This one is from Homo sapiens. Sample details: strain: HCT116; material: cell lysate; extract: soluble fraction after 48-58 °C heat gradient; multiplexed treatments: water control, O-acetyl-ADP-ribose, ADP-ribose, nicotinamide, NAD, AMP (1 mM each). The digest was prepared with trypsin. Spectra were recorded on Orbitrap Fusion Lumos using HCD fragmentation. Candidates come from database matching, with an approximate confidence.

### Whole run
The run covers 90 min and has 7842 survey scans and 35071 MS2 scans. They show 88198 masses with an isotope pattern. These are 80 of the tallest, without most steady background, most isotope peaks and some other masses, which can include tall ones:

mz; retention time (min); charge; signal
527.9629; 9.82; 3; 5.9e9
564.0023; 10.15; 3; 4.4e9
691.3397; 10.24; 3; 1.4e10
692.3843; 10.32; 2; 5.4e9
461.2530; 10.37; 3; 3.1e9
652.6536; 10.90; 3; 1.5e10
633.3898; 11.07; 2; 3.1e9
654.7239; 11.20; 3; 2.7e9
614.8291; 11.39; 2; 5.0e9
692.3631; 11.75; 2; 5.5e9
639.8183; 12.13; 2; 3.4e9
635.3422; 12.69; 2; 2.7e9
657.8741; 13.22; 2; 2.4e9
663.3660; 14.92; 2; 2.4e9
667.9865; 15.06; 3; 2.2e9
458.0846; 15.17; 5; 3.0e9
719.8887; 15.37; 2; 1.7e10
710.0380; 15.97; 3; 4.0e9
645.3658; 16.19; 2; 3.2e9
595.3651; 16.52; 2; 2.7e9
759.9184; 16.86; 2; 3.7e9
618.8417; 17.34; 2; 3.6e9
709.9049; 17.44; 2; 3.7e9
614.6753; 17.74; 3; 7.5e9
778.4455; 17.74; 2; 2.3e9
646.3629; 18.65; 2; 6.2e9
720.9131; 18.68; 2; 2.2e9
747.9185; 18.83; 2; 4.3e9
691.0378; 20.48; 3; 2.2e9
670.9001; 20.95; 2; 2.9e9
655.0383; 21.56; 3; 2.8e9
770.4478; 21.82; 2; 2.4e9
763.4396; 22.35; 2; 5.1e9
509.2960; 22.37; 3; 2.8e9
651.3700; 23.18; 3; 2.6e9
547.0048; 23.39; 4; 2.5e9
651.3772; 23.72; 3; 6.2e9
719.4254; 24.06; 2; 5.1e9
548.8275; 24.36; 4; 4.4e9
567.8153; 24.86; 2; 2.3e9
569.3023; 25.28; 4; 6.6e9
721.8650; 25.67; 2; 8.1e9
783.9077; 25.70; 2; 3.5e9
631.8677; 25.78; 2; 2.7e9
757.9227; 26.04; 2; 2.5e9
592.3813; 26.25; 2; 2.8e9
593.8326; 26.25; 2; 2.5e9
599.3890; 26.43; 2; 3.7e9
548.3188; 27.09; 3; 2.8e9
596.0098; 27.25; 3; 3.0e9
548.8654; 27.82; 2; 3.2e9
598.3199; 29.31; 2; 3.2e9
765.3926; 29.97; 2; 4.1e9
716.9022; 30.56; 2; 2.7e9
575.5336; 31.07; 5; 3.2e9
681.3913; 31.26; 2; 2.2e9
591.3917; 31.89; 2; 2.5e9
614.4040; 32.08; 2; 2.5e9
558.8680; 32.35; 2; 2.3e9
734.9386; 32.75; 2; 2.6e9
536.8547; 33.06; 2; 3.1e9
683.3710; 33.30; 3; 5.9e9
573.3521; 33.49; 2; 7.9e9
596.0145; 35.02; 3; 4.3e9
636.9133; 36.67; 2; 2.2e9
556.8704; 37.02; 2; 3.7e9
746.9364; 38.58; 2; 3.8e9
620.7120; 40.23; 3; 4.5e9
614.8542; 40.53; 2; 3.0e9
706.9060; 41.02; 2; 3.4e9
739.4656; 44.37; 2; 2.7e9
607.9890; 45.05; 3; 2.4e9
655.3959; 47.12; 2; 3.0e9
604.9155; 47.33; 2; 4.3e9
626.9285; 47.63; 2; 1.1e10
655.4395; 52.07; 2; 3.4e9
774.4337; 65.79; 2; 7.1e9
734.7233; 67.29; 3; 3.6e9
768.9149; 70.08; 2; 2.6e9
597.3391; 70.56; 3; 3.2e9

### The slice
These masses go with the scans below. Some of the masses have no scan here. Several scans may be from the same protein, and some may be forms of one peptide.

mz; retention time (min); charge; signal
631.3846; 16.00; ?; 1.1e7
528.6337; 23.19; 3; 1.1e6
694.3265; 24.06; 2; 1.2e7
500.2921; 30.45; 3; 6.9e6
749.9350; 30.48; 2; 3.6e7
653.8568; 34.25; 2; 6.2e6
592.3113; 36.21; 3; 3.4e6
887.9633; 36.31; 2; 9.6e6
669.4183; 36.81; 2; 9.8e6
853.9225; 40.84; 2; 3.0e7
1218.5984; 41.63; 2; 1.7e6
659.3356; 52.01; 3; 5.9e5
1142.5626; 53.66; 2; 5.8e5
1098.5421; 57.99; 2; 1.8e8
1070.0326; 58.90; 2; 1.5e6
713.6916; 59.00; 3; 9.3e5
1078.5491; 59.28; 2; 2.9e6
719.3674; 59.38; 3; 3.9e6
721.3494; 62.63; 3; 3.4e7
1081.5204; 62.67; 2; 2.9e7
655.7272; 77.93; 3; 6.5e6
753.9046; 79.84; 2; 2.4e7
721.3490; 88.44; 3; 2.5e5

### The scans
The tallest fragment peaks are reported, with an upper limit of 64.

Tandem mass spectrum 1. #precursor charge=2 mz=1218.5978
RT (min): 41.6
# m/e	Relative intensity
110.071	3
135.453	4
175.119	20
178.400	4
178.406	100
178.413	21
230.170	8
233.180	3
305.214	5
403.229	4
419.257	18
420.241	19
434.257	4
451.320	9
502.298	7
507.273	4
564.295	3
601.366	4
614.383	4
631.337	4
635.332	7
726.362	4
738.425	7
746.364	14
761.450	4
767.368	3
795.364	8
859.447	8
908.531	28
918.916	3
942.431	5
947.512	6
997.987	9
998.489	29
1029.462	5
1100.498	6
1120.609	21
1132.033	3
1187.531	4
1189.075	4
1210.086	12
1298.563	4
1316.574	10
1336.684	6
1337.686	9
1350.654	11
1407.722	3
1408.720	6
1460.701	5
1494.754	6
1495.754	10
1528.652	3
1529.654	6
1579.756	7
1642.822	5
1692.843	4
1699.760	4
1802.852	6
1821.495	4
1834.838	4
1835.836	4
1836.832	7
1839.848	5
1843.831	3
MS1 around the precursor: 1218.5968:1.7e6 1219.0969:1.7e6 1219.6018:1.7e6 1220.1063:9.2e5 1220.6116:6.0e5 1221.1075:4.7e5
Ions assigned: 175.119 y1+ +R, 403.229 y3+ +LD, 502.298 y4+ +V, 601.366 y5+ +V, 738.425 y6+ +H, 908.531 y8+ +AV, 1120.609 y10+ +PD, 1336.684 y12+ +SE, 1407.722 y13+ +A, 1494.754 y14+ +S, 420.241 b1+ +[+304.2071]-D, 507.273 b2+ +S, 564.295 b3+ +G, 635.332 b4+ +A, 795.364 b5+ +C[+57.0215], 942.431 b6+ +F, 1029.462 b7+ +S, 1100.498 b8+ +A, 1187.531 b9+ +S, 1316.574 b10+ +E, 1528.652 b12+ +PD, 1298.563 b10-H2O+, 767.368 a5+, 1210.086 p-NH3++, 110.071 immonium H, 305.214 cleaved tag, 1337.686 y12+ 13C, 1495.754 y14+ 13C, 1529.654 b12+ 13C
Matches:
1. [+304.2071]-DSGAC[+57.0215]FSASEPDAVHVVLDR (99%)

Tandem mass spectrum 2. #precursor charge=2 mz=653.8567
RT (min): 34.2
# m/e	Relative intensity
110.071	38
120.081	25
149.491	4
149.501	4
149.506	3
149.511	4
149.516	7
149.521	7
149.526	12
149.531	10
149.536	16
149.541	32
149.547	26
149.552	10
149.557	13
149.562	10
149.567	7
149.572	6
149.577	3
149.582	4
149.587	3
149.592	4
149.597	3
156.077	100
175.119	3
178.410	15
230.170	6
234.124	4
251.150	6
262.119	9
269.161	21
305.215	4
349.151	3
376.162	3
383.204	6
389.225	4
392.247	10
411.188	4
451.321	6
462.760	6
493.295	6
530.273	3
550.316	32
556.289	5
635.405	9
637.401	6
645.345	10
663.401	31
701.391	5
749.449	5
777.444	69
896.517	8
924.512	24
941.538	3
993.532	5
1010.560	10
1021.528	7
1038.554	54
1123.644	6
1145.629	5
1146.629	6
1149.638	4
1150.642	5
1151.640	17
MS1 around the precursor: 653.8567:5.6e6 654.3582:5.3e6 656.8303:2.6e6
Ions assigned: 156.077 y1+ +H, 269.161 y2+ +L, 383.204 y3+ +N, 530.273 y4+ +F, 392.247 b1+ +[+304.2071]-S, 493.295 b2+ +T, 550.316 b3+ +G, 663.401 b4+ +L, 777.444 b5+ +N, 924.512 b6+ +F, 1038.554 b7+ +N, 1151.640 b8+ +L, 251.150 y2-H2O+, 1021.528 b7-NH3+, 635.405 a4+, 749.449 a5+, 896.517 a6+, 1010.560 a7+, 1123.644 a8+, 645.345 p-NH3++, 234.124 int. NF-CO, 262.119 int. NF, 376.162 int. NFN, 110.071 immonium H, 120.081 immonium F, 305.215 cleaved tag
Matches:
1. [+304.2071]-STGLNFNLH (99%)

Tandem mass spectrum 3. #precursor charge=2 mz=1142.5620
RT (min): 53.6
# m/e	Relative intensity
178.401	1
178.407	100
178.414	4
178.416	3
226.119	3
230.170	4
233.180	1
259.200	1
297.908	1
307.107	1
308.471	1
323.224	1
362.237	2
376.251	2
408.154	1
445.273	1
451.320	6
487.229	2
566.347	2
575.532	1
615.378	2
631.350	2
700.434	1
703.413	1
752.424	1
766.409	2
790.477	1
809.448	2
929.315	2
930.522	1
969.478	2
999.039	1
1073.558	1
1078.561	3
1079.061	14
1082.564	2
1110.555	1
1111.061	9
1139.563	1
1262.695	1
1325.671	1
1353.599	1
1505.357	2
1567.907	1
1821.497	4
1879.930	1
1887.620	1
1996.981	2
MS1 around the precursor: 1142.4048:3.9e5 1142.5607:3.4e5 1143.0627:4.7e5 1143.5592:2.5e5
Ions assigned: 451.320 y1+ +K[+304.2071], 566.347 y2+ +D, 752.424 y3+ +W, 809.448 y4+ +G, 969.478 y5+ +C[+57.0215], 1082.564 y6+ +I, 362.237 b1+ +[+304.2071]-G, 766.409 b5+, 445.273 b2-CH4SO+, 615.378 b4-CH4SO+, 1110.555 p-CH4SO++
Matches:
1. [+304.2071]-GM[+15.9949]GLSM[+15.9949]GTMIC[+57.0215]GWDK[+304.2071] (50%)
2. [+304.2071]-GM[+15.9949]GLSMGTM[+15.9949]IC[+57.0215]GWDK[+304.2071] (35%)

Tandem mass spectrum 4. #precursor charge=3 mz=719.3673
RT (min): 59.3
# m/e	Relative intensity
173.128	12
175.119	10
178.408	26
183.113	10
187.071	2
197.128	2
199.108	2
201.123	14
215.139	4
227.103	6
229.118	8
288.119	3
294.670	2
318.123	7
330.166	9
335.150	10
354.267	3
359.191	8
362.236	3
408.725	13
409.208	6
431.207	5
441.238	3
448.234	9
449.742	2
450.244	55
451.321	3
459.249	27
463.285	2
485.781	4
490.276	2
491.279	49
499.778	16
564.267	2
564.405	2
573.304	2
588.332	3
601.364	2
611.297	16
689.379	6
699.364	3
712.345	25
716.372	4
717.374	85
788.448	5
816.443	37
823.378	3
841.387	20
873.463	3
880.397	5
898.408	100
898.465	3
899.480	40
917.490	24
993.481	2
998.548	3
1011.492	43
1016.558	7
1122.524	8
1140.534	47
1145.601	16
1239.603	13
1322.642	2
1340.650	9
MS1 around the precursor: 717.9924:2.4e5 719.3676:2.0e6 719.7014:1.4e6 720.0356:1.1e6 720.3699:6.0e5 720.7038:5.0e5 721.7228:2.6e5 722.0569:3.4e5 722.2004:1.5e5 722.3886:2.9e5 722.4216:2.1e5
Ions assigned: 175.119 y1+ +R, 335.150 y2+ +C[+57.0215], 448.234 y3+ +L, 611.297 y4+ +Y, 712.345 y5+ +T, 841.387 y6+ +E, 898.408 y7+ +G, 1011.492 y8+ +I, 1140.534 y9+ +E, 1239.603 y10+ +V, 1340.650 y11+ +T, 362.236 b1+ +[+304.2071]-G, 491.279 b2+ +E, 588.332 b3+ +P, 717.374 b4+ +E, 816.443 b5+ +V, 917.490 b6+ +T, 1016.558 b7+ +V, 1145.601 b8+ +E, 318.123 y2-NH3+, 431.207 y3-NH3+, 823.378 y6-H2O+, 880.397 y7-H2O+, 993.481 y8-H2O+, 1122.524 y9-H2O+, 1322.642 y11-H2O+, 699.364 b4-H2O+, 899.480 b6-H2O+, 998.548 b7-H2O+, 463.285 a2+, 689.379 a4+, 788.448 a5+, 173.128 int. VT-CO, 183.113 int. VT-H2O, 187.071 int. GE, 199.108 int. EP-CO, 201.123 int. VT, 227.103 int. EP, 229.118 int. EV, 288.119 int. GET, 330.166 int. EVT
Matches:
1. [+304.2071]-GEPEVTVEIGETYLC[+57.0215]R (99%)

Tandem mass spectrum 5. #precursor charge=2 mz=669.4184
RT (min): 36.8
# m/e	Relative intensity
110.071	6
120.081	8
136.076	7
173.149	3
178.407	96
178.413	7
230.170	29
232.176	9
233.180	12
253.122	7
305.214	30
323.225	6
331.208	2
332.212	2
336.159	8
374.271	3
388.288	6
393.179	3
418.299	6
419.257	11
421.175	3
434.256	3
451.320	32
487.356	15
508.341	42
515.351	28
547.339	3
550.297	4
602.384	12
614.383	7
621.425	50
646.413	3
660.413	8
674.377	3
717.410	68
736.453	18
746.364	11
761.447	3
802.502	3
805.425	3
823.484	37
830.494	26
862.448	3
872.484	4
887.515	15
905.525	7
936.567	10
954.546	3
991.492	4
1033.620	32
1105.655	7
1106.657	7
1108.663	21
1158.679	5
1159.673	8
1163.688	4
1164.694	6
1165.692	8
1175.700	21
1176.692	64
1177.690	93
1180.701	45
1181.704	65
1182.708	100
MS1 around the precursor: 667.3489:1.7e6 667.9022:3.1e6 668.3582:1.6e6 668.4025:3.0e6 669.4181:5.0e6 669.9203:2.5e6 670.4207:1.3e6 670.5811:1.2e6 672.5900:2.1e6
Ions assigned: 451.320 y1+ +K[+304.2071], 508.341 y2+ +G, 621.425 y3+ +L, 736.453 y4+ +D, 823.484 y5+ +S, 936.567 y6+ +L, 515.351 b2+ +[+304.2071]-PL, 602.384 b3+ +S, 717.410 b4+ +D, 830.494 b5+ +L, 887.515 b6+ +G, 374.271 a1+, 487.356 a2+, 802.502 a5+, 660.413 p-H2O++, 305.214 cleaved tag
Matches:
1. [+304.2071]-PLSDLGK[+304.2071] (99%)

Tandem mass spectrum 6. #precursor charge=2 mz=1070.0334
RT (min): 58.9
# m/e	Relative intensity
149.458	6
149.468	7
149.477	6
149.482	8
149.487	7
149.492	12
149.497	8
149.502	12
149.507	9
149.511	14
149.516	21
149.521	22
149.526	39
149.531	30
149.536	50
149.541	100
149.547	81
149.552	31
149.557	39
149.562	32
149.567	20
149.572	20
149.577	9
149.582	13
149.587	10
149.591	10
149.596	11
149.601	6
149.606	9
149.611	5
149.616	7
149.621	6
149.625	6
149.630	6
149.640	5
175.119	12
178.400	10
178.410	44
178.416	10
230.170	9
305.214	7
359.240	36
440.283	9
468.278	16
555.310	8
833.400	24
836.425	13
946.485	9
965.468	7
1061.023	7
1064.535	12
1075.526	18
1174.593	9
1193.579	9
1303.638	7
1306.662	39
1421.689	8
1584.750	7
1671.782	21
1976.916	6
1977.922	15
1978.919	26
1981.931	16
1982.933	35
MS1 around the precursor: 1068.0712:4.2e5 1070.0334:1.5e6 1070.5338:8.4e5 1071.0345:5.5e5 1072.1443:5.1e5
Ions assigned: 175.119 y1+ +R, 359.240 y3+ +LA, 836.425 y7+, 965.468 y8+ +E, 1064.535 y9+ +V, 1193.579 y10+ +E, 1306.662 y11+ +L, 1421.689 y12+ +D, 1584.750 y13+ +Y, 1671.782 y14+ +S, 468.278 b1+ +[+304.2071]-Y, 555.310 b2+ +S, 833.400 b4+ +YD, 946.485 b5+ +L, 1075.526 b6+ +E, 1174.593 b7+ +V, 1303.638 b8+ +E, 440.283 a1+, 1061.023 p-H2O++, 305.214 cleaved tag
Matches:
1. [+304.2071]-YSYDLEVEQAYDLAR (99%)

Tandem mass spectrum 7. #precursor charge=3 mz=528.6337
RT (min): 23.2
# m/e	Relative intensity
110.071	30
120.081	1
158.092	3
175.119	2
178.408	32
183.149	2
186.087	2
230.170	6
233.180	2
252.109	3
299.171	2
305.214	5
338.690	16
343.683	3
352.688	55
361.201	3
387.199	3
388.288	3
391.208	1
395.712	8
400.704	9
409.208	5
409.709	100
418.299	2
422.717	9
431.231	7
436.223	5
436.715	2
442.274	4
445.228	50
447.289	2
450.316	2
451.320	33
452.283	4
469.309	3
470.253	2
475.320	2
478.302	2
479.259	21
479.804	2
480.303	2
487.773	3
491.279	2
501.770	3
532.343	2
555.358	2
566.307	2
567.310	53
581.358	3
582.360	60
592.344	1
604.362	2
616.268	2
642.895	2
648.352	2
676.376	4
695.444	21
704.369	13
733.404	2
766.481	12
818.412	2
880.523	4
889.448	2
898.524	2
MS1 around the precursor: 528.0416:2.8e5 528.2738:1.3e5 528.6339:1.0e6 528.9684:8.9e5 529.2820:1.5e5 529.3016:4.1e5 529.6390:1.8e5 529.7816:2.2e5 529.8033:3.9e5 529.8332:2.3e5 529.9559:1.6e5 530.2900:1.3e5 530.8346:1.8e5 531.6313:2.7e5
Ions assigned: 451.320 y1+ +K[+304.2071], 582.360 y2+ +M, 695.444 y3+ +I, 766.481 y4+ +A, 880.523 y5+ +N, 452.283 b1+ +[+304.2071]-F, 567.310 b2+ +D, 704.369 b3+ +H, 352.688 b3++, 818.412 b4+ +N, 409.709 b4++, 889.448 b5+ +A, 445.228 b5++, 501.770 b6++ +I, 343.683 b3-H2O++, 400.704 b4-H2O++, 436.223 b5-H2O++, 436.715 b5-NH3++, 676.376 a3+, 158.092 int. NA-CO, 186.087 int. NA, 252.109 int. HN, 299.171 int. NAI, 110.071 immonium H, 120.081 immonium F, 305.214 cleaved tag
Matches:
1. [+304.2071]-FDHNAIMK[+304.2071] (99%)

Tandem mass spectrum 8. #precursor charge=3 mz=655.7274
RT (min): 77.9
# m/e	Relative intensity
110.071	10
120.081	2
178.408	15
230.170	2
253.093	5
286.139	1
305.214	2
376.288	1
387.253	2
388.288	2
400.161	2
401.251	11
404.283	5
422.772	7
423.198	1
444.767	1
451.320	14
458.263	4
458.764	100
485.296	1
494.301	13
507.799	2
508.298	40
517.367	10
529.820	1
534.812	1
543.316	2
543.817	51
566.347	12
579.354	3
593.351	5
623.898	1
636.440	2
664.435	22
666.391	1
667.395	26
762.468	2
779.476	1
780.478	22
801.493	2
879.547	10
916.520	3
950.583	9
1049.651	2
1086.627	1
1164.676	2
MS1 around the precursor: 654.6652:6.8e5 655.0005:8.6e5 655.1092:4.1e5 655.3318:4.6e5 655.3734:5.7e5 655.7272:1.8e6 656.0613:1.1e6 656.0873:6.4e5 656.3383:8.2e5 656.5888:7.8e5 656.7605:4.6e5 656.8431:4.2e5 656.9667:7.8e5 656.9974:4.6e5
Ions assigned: 451.320 y1+ +K[+304.2071], 566.347 y2+ +D, 667.395 y3+ +T, 780.478 y4+ +L, 879.547 y5+ +V, 950.583 y6+ +A, 1049.651 y7+ +V, 1164.676 y8+ +D, 404.283 b1+ +[+304.2071]-V, 517.367 b2+ +I, 664.435 b3+ +F, 801.493 b4+ +H, 401.251 b4++, 916.520 b5+ +D, 458.764 b5++, 508.298 b6++ +V, 1086.627 b7+ +A, 543.817 b7++, 593.351 b8++ +V, 762.468 y4-H2O+, 534.812 b7-H2O++, 376.288 a1+, 636.440 a3+, 253.093 int. HD, 286.139 int. DVA, 400.161 int. FHD, 423.198 int. HDVA, 110.071 immonium H, 120.081 immonium F, 305.214 cleaved tag
Matches:
1. [+304.2071]-VIFHDVAVLTDK[+304.2071] (99%)

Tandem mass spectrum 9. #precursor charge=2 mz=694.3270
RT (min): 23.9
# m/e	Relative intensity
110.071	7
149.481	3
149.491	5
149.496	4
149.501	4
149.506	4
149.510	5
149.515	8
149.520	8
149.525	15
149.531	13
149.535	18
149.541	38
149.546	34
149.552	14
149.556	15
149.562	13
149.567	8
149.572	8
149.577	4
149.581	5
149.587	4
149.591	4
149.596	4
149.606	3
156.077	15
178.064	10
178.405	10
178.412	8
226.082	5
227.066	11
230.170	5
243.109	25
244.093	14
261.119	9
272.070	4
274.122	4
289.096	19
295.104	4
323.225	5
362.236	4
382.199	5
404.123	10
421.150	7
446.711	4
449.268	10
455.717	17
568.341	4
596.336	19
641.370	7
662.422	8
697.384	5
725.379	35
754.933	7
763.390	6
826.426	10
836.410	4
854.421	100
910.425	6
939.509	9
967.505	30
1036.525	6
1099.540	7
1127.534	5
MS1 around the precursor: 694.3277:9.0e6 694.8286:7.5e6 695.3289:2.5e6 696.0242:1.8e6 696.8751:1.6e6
Ions assigned: 261.119 y2+ +QN, 421.150 y3+ +C[+57.0215], 362.236 b1+ +[+304.2071]-G, 449.268 b2+ +S, 596.336 b3+ +F, 725.379 b4+ +E, 854.421 b5+ +E, 967.505 b6+ +L, 1127.534 b7+ +C[+57.0215], 243.109 y2-H2O+, 244.093 y2-NH3+, 404.123 y3-NH3+, 836.410 b5-H2O+, 568.341 a3+, 697.384 a4+, 826.426 a5+, 939.509 a6+, 1099.540 a7+
Matches:
1. [+304.2071]-GSFEELC[+57.0215]QN (99%)

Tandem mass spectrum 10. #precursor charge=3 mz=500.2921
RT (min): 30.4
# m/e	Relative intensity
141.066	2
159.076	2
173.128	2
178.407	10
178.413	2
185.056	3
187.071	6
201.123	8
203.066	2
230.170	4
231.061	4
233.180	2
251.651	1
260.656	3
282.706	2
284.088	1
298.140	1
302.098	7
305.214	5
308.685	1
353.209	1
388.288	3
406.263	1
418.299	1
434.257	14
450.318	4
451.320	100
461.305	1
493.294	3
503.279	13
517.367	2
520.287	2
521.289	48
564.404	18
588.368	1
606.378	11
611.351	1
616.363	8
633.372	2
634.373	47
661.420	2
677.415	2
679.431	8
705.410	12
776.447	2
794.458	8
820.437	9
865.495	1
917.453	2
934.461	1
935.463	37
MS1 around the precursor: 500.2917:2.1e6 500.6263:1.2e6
Ions assigned: 451.320 y1+ +K[+304.2071], 564.404 y2+ +L, 282.706 y2++, 679.431 y3+ +D, 794.458 y4+ +D, 865.495 y5+ +A, 434.257 b1+ +[+304.2071]-E, 521.289 b2+ +S, 634.373 b3+ +L, 705.410 b4+ +A, 820.437 b5+ +D, 935.463 b6+ +D, 661.420 y3-H2O+, 776.447 y4-H2O+, 503.279 b2-H2O+, 616.363 b3-H2O+, 917.453 b6-H2O+, 406.263 a1+, 493.294 a2+, 606.378 a3+, 677.415 a4+, 159.076 int. AD-CO, 173.128 int. SL-CO, 187.071 int. AD, 201.123 int. SL, 203.066 int. DD-CO, 231.061 int. DD, 302.098 int. ADD, 305.214 cleaved tag
Matches:
1. [+304.2071]-ESLADDLK[+304.2071] (99%)

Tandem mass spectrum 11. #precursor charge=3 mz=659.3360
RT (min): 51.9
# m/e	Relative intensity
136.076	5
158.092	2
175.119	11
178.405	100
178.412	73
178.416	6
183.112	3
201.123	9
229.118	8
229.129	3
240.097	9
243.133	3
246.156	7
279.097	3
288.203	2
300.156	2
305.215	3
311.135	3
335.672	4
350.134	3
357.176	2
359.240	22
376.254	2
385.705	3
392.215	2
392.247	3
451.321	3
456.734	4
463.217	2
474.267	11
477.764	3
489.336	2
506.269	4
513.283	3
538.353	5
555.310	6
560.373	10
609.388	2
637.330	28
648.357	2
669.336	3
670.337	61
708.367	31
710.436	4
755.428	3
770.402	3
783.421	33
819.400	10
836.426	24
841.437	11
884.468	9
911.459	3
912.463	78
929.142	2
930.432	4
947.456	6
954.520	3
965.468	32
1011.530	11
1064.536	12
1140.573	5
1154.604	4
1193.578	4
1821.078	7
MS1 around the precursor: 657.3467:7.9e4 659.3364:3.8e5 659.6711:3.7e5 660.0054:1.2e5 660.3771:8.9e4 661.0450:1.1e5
Against scan 6, this peptide measures about 163.07 Da lighter. Shared peaks include scan 6's y1+, y3+, y7+, y8+, y9+ and y10+. Shifted by that mass: that scan's b2+ to 392.247 (b1+ here), b4+ to 670.337 (b3+ here), b5+ to 783.421 (b4+ here), b6+ to 912.463 (b5+ here), b7+ to 1011.530 (b6+ here).
Ions assigned: 175.119 y1+ +R, 246.156 y2+ +A, 359.240 y3+ +L, 474.267 y4+ +D, 637.330 y5+ +Y, 708.367 y6+ +A, 836.426 y7+ +Q, 965.468 y8+ +E, 1064.536 y9+ +V, 1193.578 y10+ +E, 392.247 b1+ +[+304.2071]-S, 555.310 b2+ +Y, 670.337 b3+ +D, 783.421 b4+ +L, 912.463 b5+ +E, 1011.530 b6+ +V, 1140.573 b7+ +E, 158.092 y1-NH3+, 229.129 y2-NH3+, 819.400 y7-NH3+, 947.456 y8-H2O+, 755.428 a4+, 884.468 a5+, 201.123 int. DL-CO, 229.118 int. DL, 243.133 int. LE, 279.097 int. YD, 300.156 int. DLA, 350.134 int. AYD, 357.176 int. VEQ, 463.217 int. AYDL, 136.076 immonium Y, 305.215 cleaved tag
Matches:
1. [+304.2071]-SYDLEVEQAYDLAR (99%)

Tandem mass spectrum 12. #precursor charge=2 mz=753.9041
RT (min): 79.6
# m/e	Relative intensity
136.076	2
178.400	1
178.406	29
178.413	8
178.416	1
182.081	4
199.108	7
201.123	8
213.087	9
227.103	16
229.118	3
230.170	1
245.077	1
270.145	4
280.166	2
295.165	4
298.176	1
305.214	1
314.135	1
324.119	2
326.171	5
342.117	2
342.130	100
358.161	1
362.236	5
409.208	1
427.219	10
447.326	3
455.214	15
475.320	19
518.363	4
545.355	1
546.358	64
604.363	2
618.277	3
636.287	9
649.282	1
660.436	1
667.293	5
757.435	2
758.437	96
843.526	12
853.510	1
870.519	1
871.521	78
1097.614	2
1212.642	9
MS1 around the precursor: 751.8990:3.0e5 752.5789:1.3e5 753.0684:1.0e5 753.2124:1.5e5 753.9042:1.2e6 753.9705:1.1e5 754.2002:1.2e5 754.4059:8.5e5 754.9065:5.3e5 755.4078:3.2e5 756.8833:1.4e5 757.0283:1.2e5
Ions assigned: 182.081 y1+ +Y, 295.165 y2+ +L, 636.287 y5+ +PED, 362.236 b1+ +[+304.2071]-G, 475.320 b2+ +L, 546.358 b3+ +A, 758.437 b5+ +PD, 871.521 b6+ +L, 1097.614 b8+ +PE, 1212.642 b9+ +D, 618.277 y5-H2O+, 853.510 b6-H2O+, 447.326 a2+, 518.363 a3+, 843.526 a6+, 199.108 int. PE-CO, 201.123 int. DL-CO, 213.087 int. PD, 227.103 int. PE, 229.118 int. DL, 245.077 int. ED, 324.119 int. PED-H2O, 326.171 int. PDL, 342.130 int. PED, 358.161 int. EDL, 455.214 int. DLPE, 667.293 int. PDLPED, 136.076 immonium Y, 305.214 cleaved tag
Matches:
1. [+304.2071]-GLAPDLPEDLY (99%)

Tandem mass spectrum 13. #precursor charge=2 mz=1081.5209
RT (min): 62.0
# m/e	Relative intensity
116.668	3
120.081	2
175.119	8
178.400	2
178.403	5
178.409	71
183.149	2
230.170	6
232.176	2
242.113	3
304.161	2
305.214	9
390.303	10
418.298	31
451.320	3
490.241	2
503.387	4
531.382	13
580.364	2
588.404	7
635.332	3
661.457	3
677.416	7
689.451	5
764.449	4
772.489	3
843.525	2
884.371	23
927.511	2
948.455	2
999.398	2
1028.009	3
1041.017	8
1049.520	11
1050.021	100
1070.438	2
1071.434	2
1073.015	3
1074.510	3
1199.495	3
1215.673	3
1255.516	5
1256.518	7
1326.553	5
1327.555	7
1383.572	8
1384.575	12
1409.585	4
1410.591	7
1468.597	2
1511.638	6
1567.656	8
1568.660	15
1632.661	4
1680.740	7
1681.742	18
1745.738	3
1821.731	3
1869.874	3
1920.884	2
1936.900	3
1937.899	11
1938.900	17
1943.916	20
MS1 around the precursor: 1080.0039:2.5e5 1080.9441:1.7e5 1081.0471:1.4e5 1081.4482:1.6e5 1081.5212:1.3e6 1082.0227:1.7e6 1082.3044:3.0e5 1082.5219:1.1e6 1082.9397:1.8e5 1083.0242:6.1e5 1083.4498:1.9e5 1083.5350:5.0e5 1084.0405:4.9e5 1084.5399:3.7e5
Ions assigned: 175.119 y1+ +R, 304.161 y2+ +E, 490.241 y3+ +W, 884.371 y6+ +C[+57.0215]SF, 999.398 y7+ +D, 1070.438 y8+ +A, 1255.516 y11+ +GGA, 1326.553 y12+ +A, 418.298 b1+ +[+304.2071]-L, 531.382 b2+ +L, 588.404 b3+ +G, 689.451 b4+ +T, 1409.585 y13-CH4SO+, 1567.656 y15-CH4SO+, 1680.740 y16-CH4SO+, 772.489 b5-CH4SO+, 843.525 b6-CH4SO+, 390.303 a1+, 503.387 a2+, 661.457 a4+, 1049.520 p-CH4SO++, 1073.015 p-NH3++, 120.081 immonium F, 305.214 cleaved tag, 1071.434 y8+ 13C, 1256.518 y11+ 13C, 1327.555 y12+ 13C, 1410.591 y13-CH4SO+ 13C, 1568.660 y15-CH4SO+ 13C
Matches:
1. [+304.2071]-LLGTM[+15.9949]AGGAADC[+57.0215]SFWER (99%)

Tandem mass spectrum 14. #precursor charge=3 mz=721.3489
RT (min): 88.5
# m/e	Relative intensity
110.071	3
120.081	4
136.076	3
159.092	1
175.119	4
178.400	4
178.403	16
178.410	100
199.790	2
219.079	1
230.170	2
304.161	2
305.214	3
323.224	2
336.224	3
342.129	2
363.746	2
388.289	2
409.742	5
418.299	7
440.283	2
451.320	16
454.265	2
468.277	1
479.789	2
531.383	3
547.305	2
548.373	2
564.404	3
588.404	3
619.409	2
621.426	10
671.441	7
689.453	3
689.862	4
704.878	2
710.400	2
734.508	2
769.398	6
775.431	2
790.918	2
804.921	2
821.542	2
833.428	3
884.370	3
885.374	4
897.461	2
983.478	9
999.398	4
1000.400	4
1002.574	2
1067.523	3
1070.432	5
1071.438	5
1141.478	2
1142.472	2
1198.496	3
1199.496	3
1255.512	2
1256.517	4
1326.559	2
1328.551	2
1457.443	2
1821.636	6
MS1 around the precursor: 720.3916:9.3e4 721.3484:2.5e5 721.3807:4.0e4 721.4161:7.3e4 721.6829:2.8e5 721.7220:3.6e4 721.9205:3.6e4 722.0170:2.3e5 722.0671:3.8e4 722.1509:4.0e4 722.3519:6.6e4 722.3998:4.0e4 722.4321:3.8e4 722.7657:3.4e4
The same neutral mass as scan 13, at another charge, but 26 min later. Shared peaks include that scan's b4+, y1+, y2+, y6+, y7+, y8+, y11+ and y12+.
Ions assigned: 175.119 y1+ +R, 304.161 y2+ +E, 884.370 y6+, 999.398 y7+ +D, 1070.432 y8+ +A, 1141.478 y9+ +A, 1198.496 y10+ +G, 1255.512 y11+ +G, 1326.559 y12+ +A, 418.299 b1+ +[+304.2071]-L, 531.383 b2+ +L, 588.404 b3+ +G, 689.453 b4+ +T, 671.441 b4-H2O+, 120.081 immonium F, 159.092 immonium W, 305.214 cleaved tag, 1000.400 y7+ 13C, 1071.438 y8+ 13C, 1142.472 y9+ 13C, 1199.496 y10+ 13C
Matches:
1. [+304.2071]-LLGTM[+15.9949]AGGAADC[+57.0215]SFWER (99%)

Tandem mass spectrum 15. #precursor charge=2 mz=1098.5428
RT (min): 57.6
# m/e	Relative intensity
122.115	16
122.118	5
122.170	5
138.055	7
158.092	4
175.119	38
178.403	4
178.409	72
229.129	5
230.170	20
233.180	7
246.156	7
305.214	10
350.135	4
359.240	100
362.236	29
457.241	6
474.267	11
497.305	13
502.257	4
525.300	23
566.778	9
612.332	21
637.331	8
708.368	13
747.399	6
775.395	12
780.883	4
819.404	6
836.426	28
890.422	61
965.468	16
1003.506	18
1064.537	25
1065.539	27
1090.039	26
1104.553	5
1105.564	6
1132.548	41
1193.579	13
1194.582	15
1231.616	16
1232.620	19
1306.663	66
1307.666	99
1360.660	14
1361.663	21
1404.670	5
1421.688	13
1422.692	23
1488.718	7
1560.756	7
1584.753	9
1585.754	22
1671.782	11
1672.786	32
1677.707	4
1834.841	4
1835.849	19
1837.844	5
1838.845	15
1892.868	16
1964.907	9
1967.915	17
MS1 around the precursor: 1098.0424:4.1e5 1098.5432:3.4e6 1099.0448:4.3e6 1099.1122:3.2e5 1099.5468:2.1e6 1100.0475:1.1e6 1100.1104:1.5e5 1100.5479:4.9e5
Relative to scan 6, this peptide measures about 57.02 Da heavier. Recurring here: that scan's y7+, y8+, y9+, y10+, y11+, y12+, y13+ and y14+. Moved by the same mass: that scan's b1+ to 525.300 (b2+ here), b2+ to 612.332 (b3+ here), b4+ to 890.422 (b5+ here), b5+ to 1003.506 (b6+ here), b6+ to 1132.548 (b7+ here).
Ions assigned: 175.119 y1+ +R, 246.156 y2+ +A, 359.240 y3+ +L, 474.267 y4+ +D, 637.331 y5+ +Y, 708.368 y6+ +A, 836.426 y7+ +Q, 965.468 y8+ +E, 1064.537 y9+ +V, 1193.579 y10+ +E, 1306.663 y11+ +L, 1421.688 y12+ +D, 1584.753 y13+ +Y, 1671.782 y14+ +S, 1834.841 y15+ +Y, 362.236 b1+ +[+304.2071]-G, 525.300 b2+ +Y, 612.332 b3+ +S, 775.395 b4+ +Y, 890.422 b5+ +D, 1003.506 b6+ +L, 1132.548 b7+ +E, 1231.616 b8+ +V, 1360.660 b9+ +E, 1488.718 b10+ +Q, 1837.844 b13+ +AYD, 158.092 y1-NH3+, 229.129 y2-NH3+, 457.241 y4-NH3+, 819.404 y7-NH3+, 1404.670 y12-NH3+, 497.305 a2+, 747.399 a4+, 1104.553 a7+, 1090.039 p-NH3++, 350.135 int. AYD, 305.214 cleaved tag, 1065.539 y9+ 13C, 1105.564 a7+ 13C, 1194.582 y10+ 13C, 1232.620 b8+ 13C, 1307.666 y11+ 13C, 1361.663 b9+ 13C
Matches:
1. [+304.2071]-GYSYDLEVEQAYDLAR (99%)

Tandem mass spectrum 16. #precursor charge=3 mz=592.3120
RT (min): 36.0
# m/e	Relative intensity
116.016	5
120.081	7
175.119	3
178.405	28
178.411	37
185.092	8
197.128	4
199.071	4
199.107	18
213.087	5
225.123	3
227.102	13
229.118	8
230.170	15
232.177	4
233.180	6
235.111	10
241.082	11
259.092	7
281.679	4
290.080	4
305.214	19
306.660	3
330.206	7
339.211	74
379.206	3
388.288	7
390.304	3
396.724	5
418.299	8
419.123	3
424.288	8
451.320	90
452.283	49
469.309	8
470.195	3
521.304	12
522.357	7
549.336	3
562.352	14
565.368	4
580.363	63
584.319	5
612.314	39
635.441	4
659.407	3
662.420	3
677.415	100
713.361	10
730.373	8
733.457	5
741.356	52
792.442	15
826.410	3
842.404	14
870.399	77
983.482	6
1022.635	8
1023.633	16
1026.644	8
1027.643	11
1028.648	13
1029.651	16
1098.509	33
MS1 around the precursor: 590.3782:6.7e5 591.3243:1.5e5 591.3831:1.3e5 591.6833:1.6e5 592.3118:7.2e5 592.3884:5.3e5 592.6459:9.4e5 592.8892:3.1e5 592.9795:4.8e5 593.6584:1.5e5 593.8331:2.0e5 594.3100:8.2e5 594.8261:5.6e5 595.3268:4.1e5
Ions assigned: 451.320 y1+ +K[+304.2071], 580.363 y2+ +E, 677.415 y3+ +P, 339.211 y3++, 792.442 y4+ +D, 396.724 y4++, 452.283 b1+ +[+304.2071]-F, 612.314 b2+ +C[+57.0215], 741.356 b3+ +E, 870.399 b4+ +E, 983.482 b5+ +L, 1098.509 b6+ +D, 562.352 y2-H2O+, 281.679 y2-H2O++, 659.407 y3-H2O+, 330.206 y3-H2O++, 424.288 a1+, 584.319 a2+, 713.361 a3+, 842.404 a4+, 185.092 int. DP-CO, 199.107 int. PE-CO, 213.087 int. DP, 227.102 int. PE, 229.118 int. LD, 241.082 int. EE-H2O, 259.092 int. EE, 290.080 int. C[+57.0215]E, 419.123 int. C[+57.0215]EE, 120.081 immonium F, 305.214 cleaved tag
Matches:
1. [+304.2071]-FC[+57.0215]EELDPEK[+304.2071] (99%)

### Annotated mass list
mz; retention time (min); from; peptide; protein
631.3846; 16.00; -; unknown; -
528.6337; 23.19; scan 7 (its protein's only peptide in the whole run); [+304.2071]-FDHNAIMK[+304.2071]; DCP2 (rests on one peptide)
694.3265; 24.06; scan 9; [+304.2071]-GSFEELC[+57.0215]QN; ACSL5
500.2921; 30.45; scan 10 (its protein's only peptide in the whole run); [+304.2071]-ESLADDLK[+304.2071]; WDSUB1 (rests on one peptide)
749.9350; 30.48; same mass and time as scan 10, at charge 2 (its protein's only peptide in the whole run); [+304.2071]-ESLADDLK[+304.2071]; WDSUB1 (rests on one peptide)
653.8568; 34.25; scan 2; [+304.2071]-STGLNFNLH; HPF1
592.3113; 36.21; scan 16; [+304.2071]-FC[+57.0215]EELDPEK[+304.2071]; HPF1
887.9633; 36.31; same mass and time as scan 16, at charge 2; [+304.2071]-FC[+57.0215]EELDPEK[+304.2071]; HPF1
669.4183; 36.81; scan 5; [+304.2071]-PLSDLGK[+304.2071]; KAT8
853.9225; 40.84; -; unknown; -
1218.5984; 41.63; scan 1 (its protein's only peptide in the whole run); [+304.2071]-DSGAC[+57.0215]FSASEPDAVHVVLDR; GATD1 (rests on one peptide)
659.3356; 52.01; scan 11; [+304.2071]-SYDLEVEQAYDLAR; PSMB5
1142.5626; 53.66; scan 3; [+304.2071]-GM[+15.9949]GLSM[+15.9949]GTMIC[+57.0215]GWDK[+304.2071] (site uncertain); PSMB5
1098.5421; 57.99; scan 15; [+304.2071]-GYSYDLEVEQAYDLAR; PSMB5
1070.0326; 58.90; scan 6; [+304.2071]-YSYDLEVEQAYDLAR; PSMB5
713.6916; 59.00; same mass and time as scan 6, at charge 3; [+304.2071]-YSYDLEVEQAYDLAR; PSMB5
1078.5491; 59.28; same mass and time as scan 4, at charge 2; [+304.2071]-GEPEVTVEIGETYLC[+57.0215]R; KAT8
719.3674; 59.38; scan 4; [+304.2071]-GEPEVTVEIGETYLC[+57.0215]R; KAT8
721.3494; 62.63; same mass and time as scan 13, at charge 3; [+304.2071]-LLGTM[+15.9949]AGGAADC[+57.0215]SFWER; PSMB5
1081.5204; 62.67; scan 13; [+304.2071]-LLGTM[+15.9949]AGGAADC[+57.0215]SFWER; PSMB5
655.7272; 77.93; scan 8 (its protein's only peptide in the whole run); [+304.2071]-VIFHDVAVLTDK[+304.2071]; XXYLT1 (rests on one peptide)
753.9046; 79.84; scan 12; [+304.2071]-GLAPDLPEDLY; RPS13
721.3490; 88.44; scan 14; [+304.2071]-LLGTM[+15.9949]AGGAADC[+57.0215]SFWER; PSMB5

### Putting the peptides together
- Scans 2 and 16: 2 peptides of Histone PARylation factor 1 (HPF1, Q9NWY4). These scans cover residues 59-67 and 97-105 of its 346 residues.
- Scans 3, 6, 11, 13, 14 and 15: 5 peptides of Proteasome subunit beta type-5 (PSMB5, P28074). These scans cover residues 100-116, 151-165 and 201-216 of its 263 residues.
- Scans 4 and 5: 2 peptides of Histone acetyltransferase KAT8 (KAT8, Q9H7Z6). These scans cover residues 49-64 and 352-358 of its 458 residues.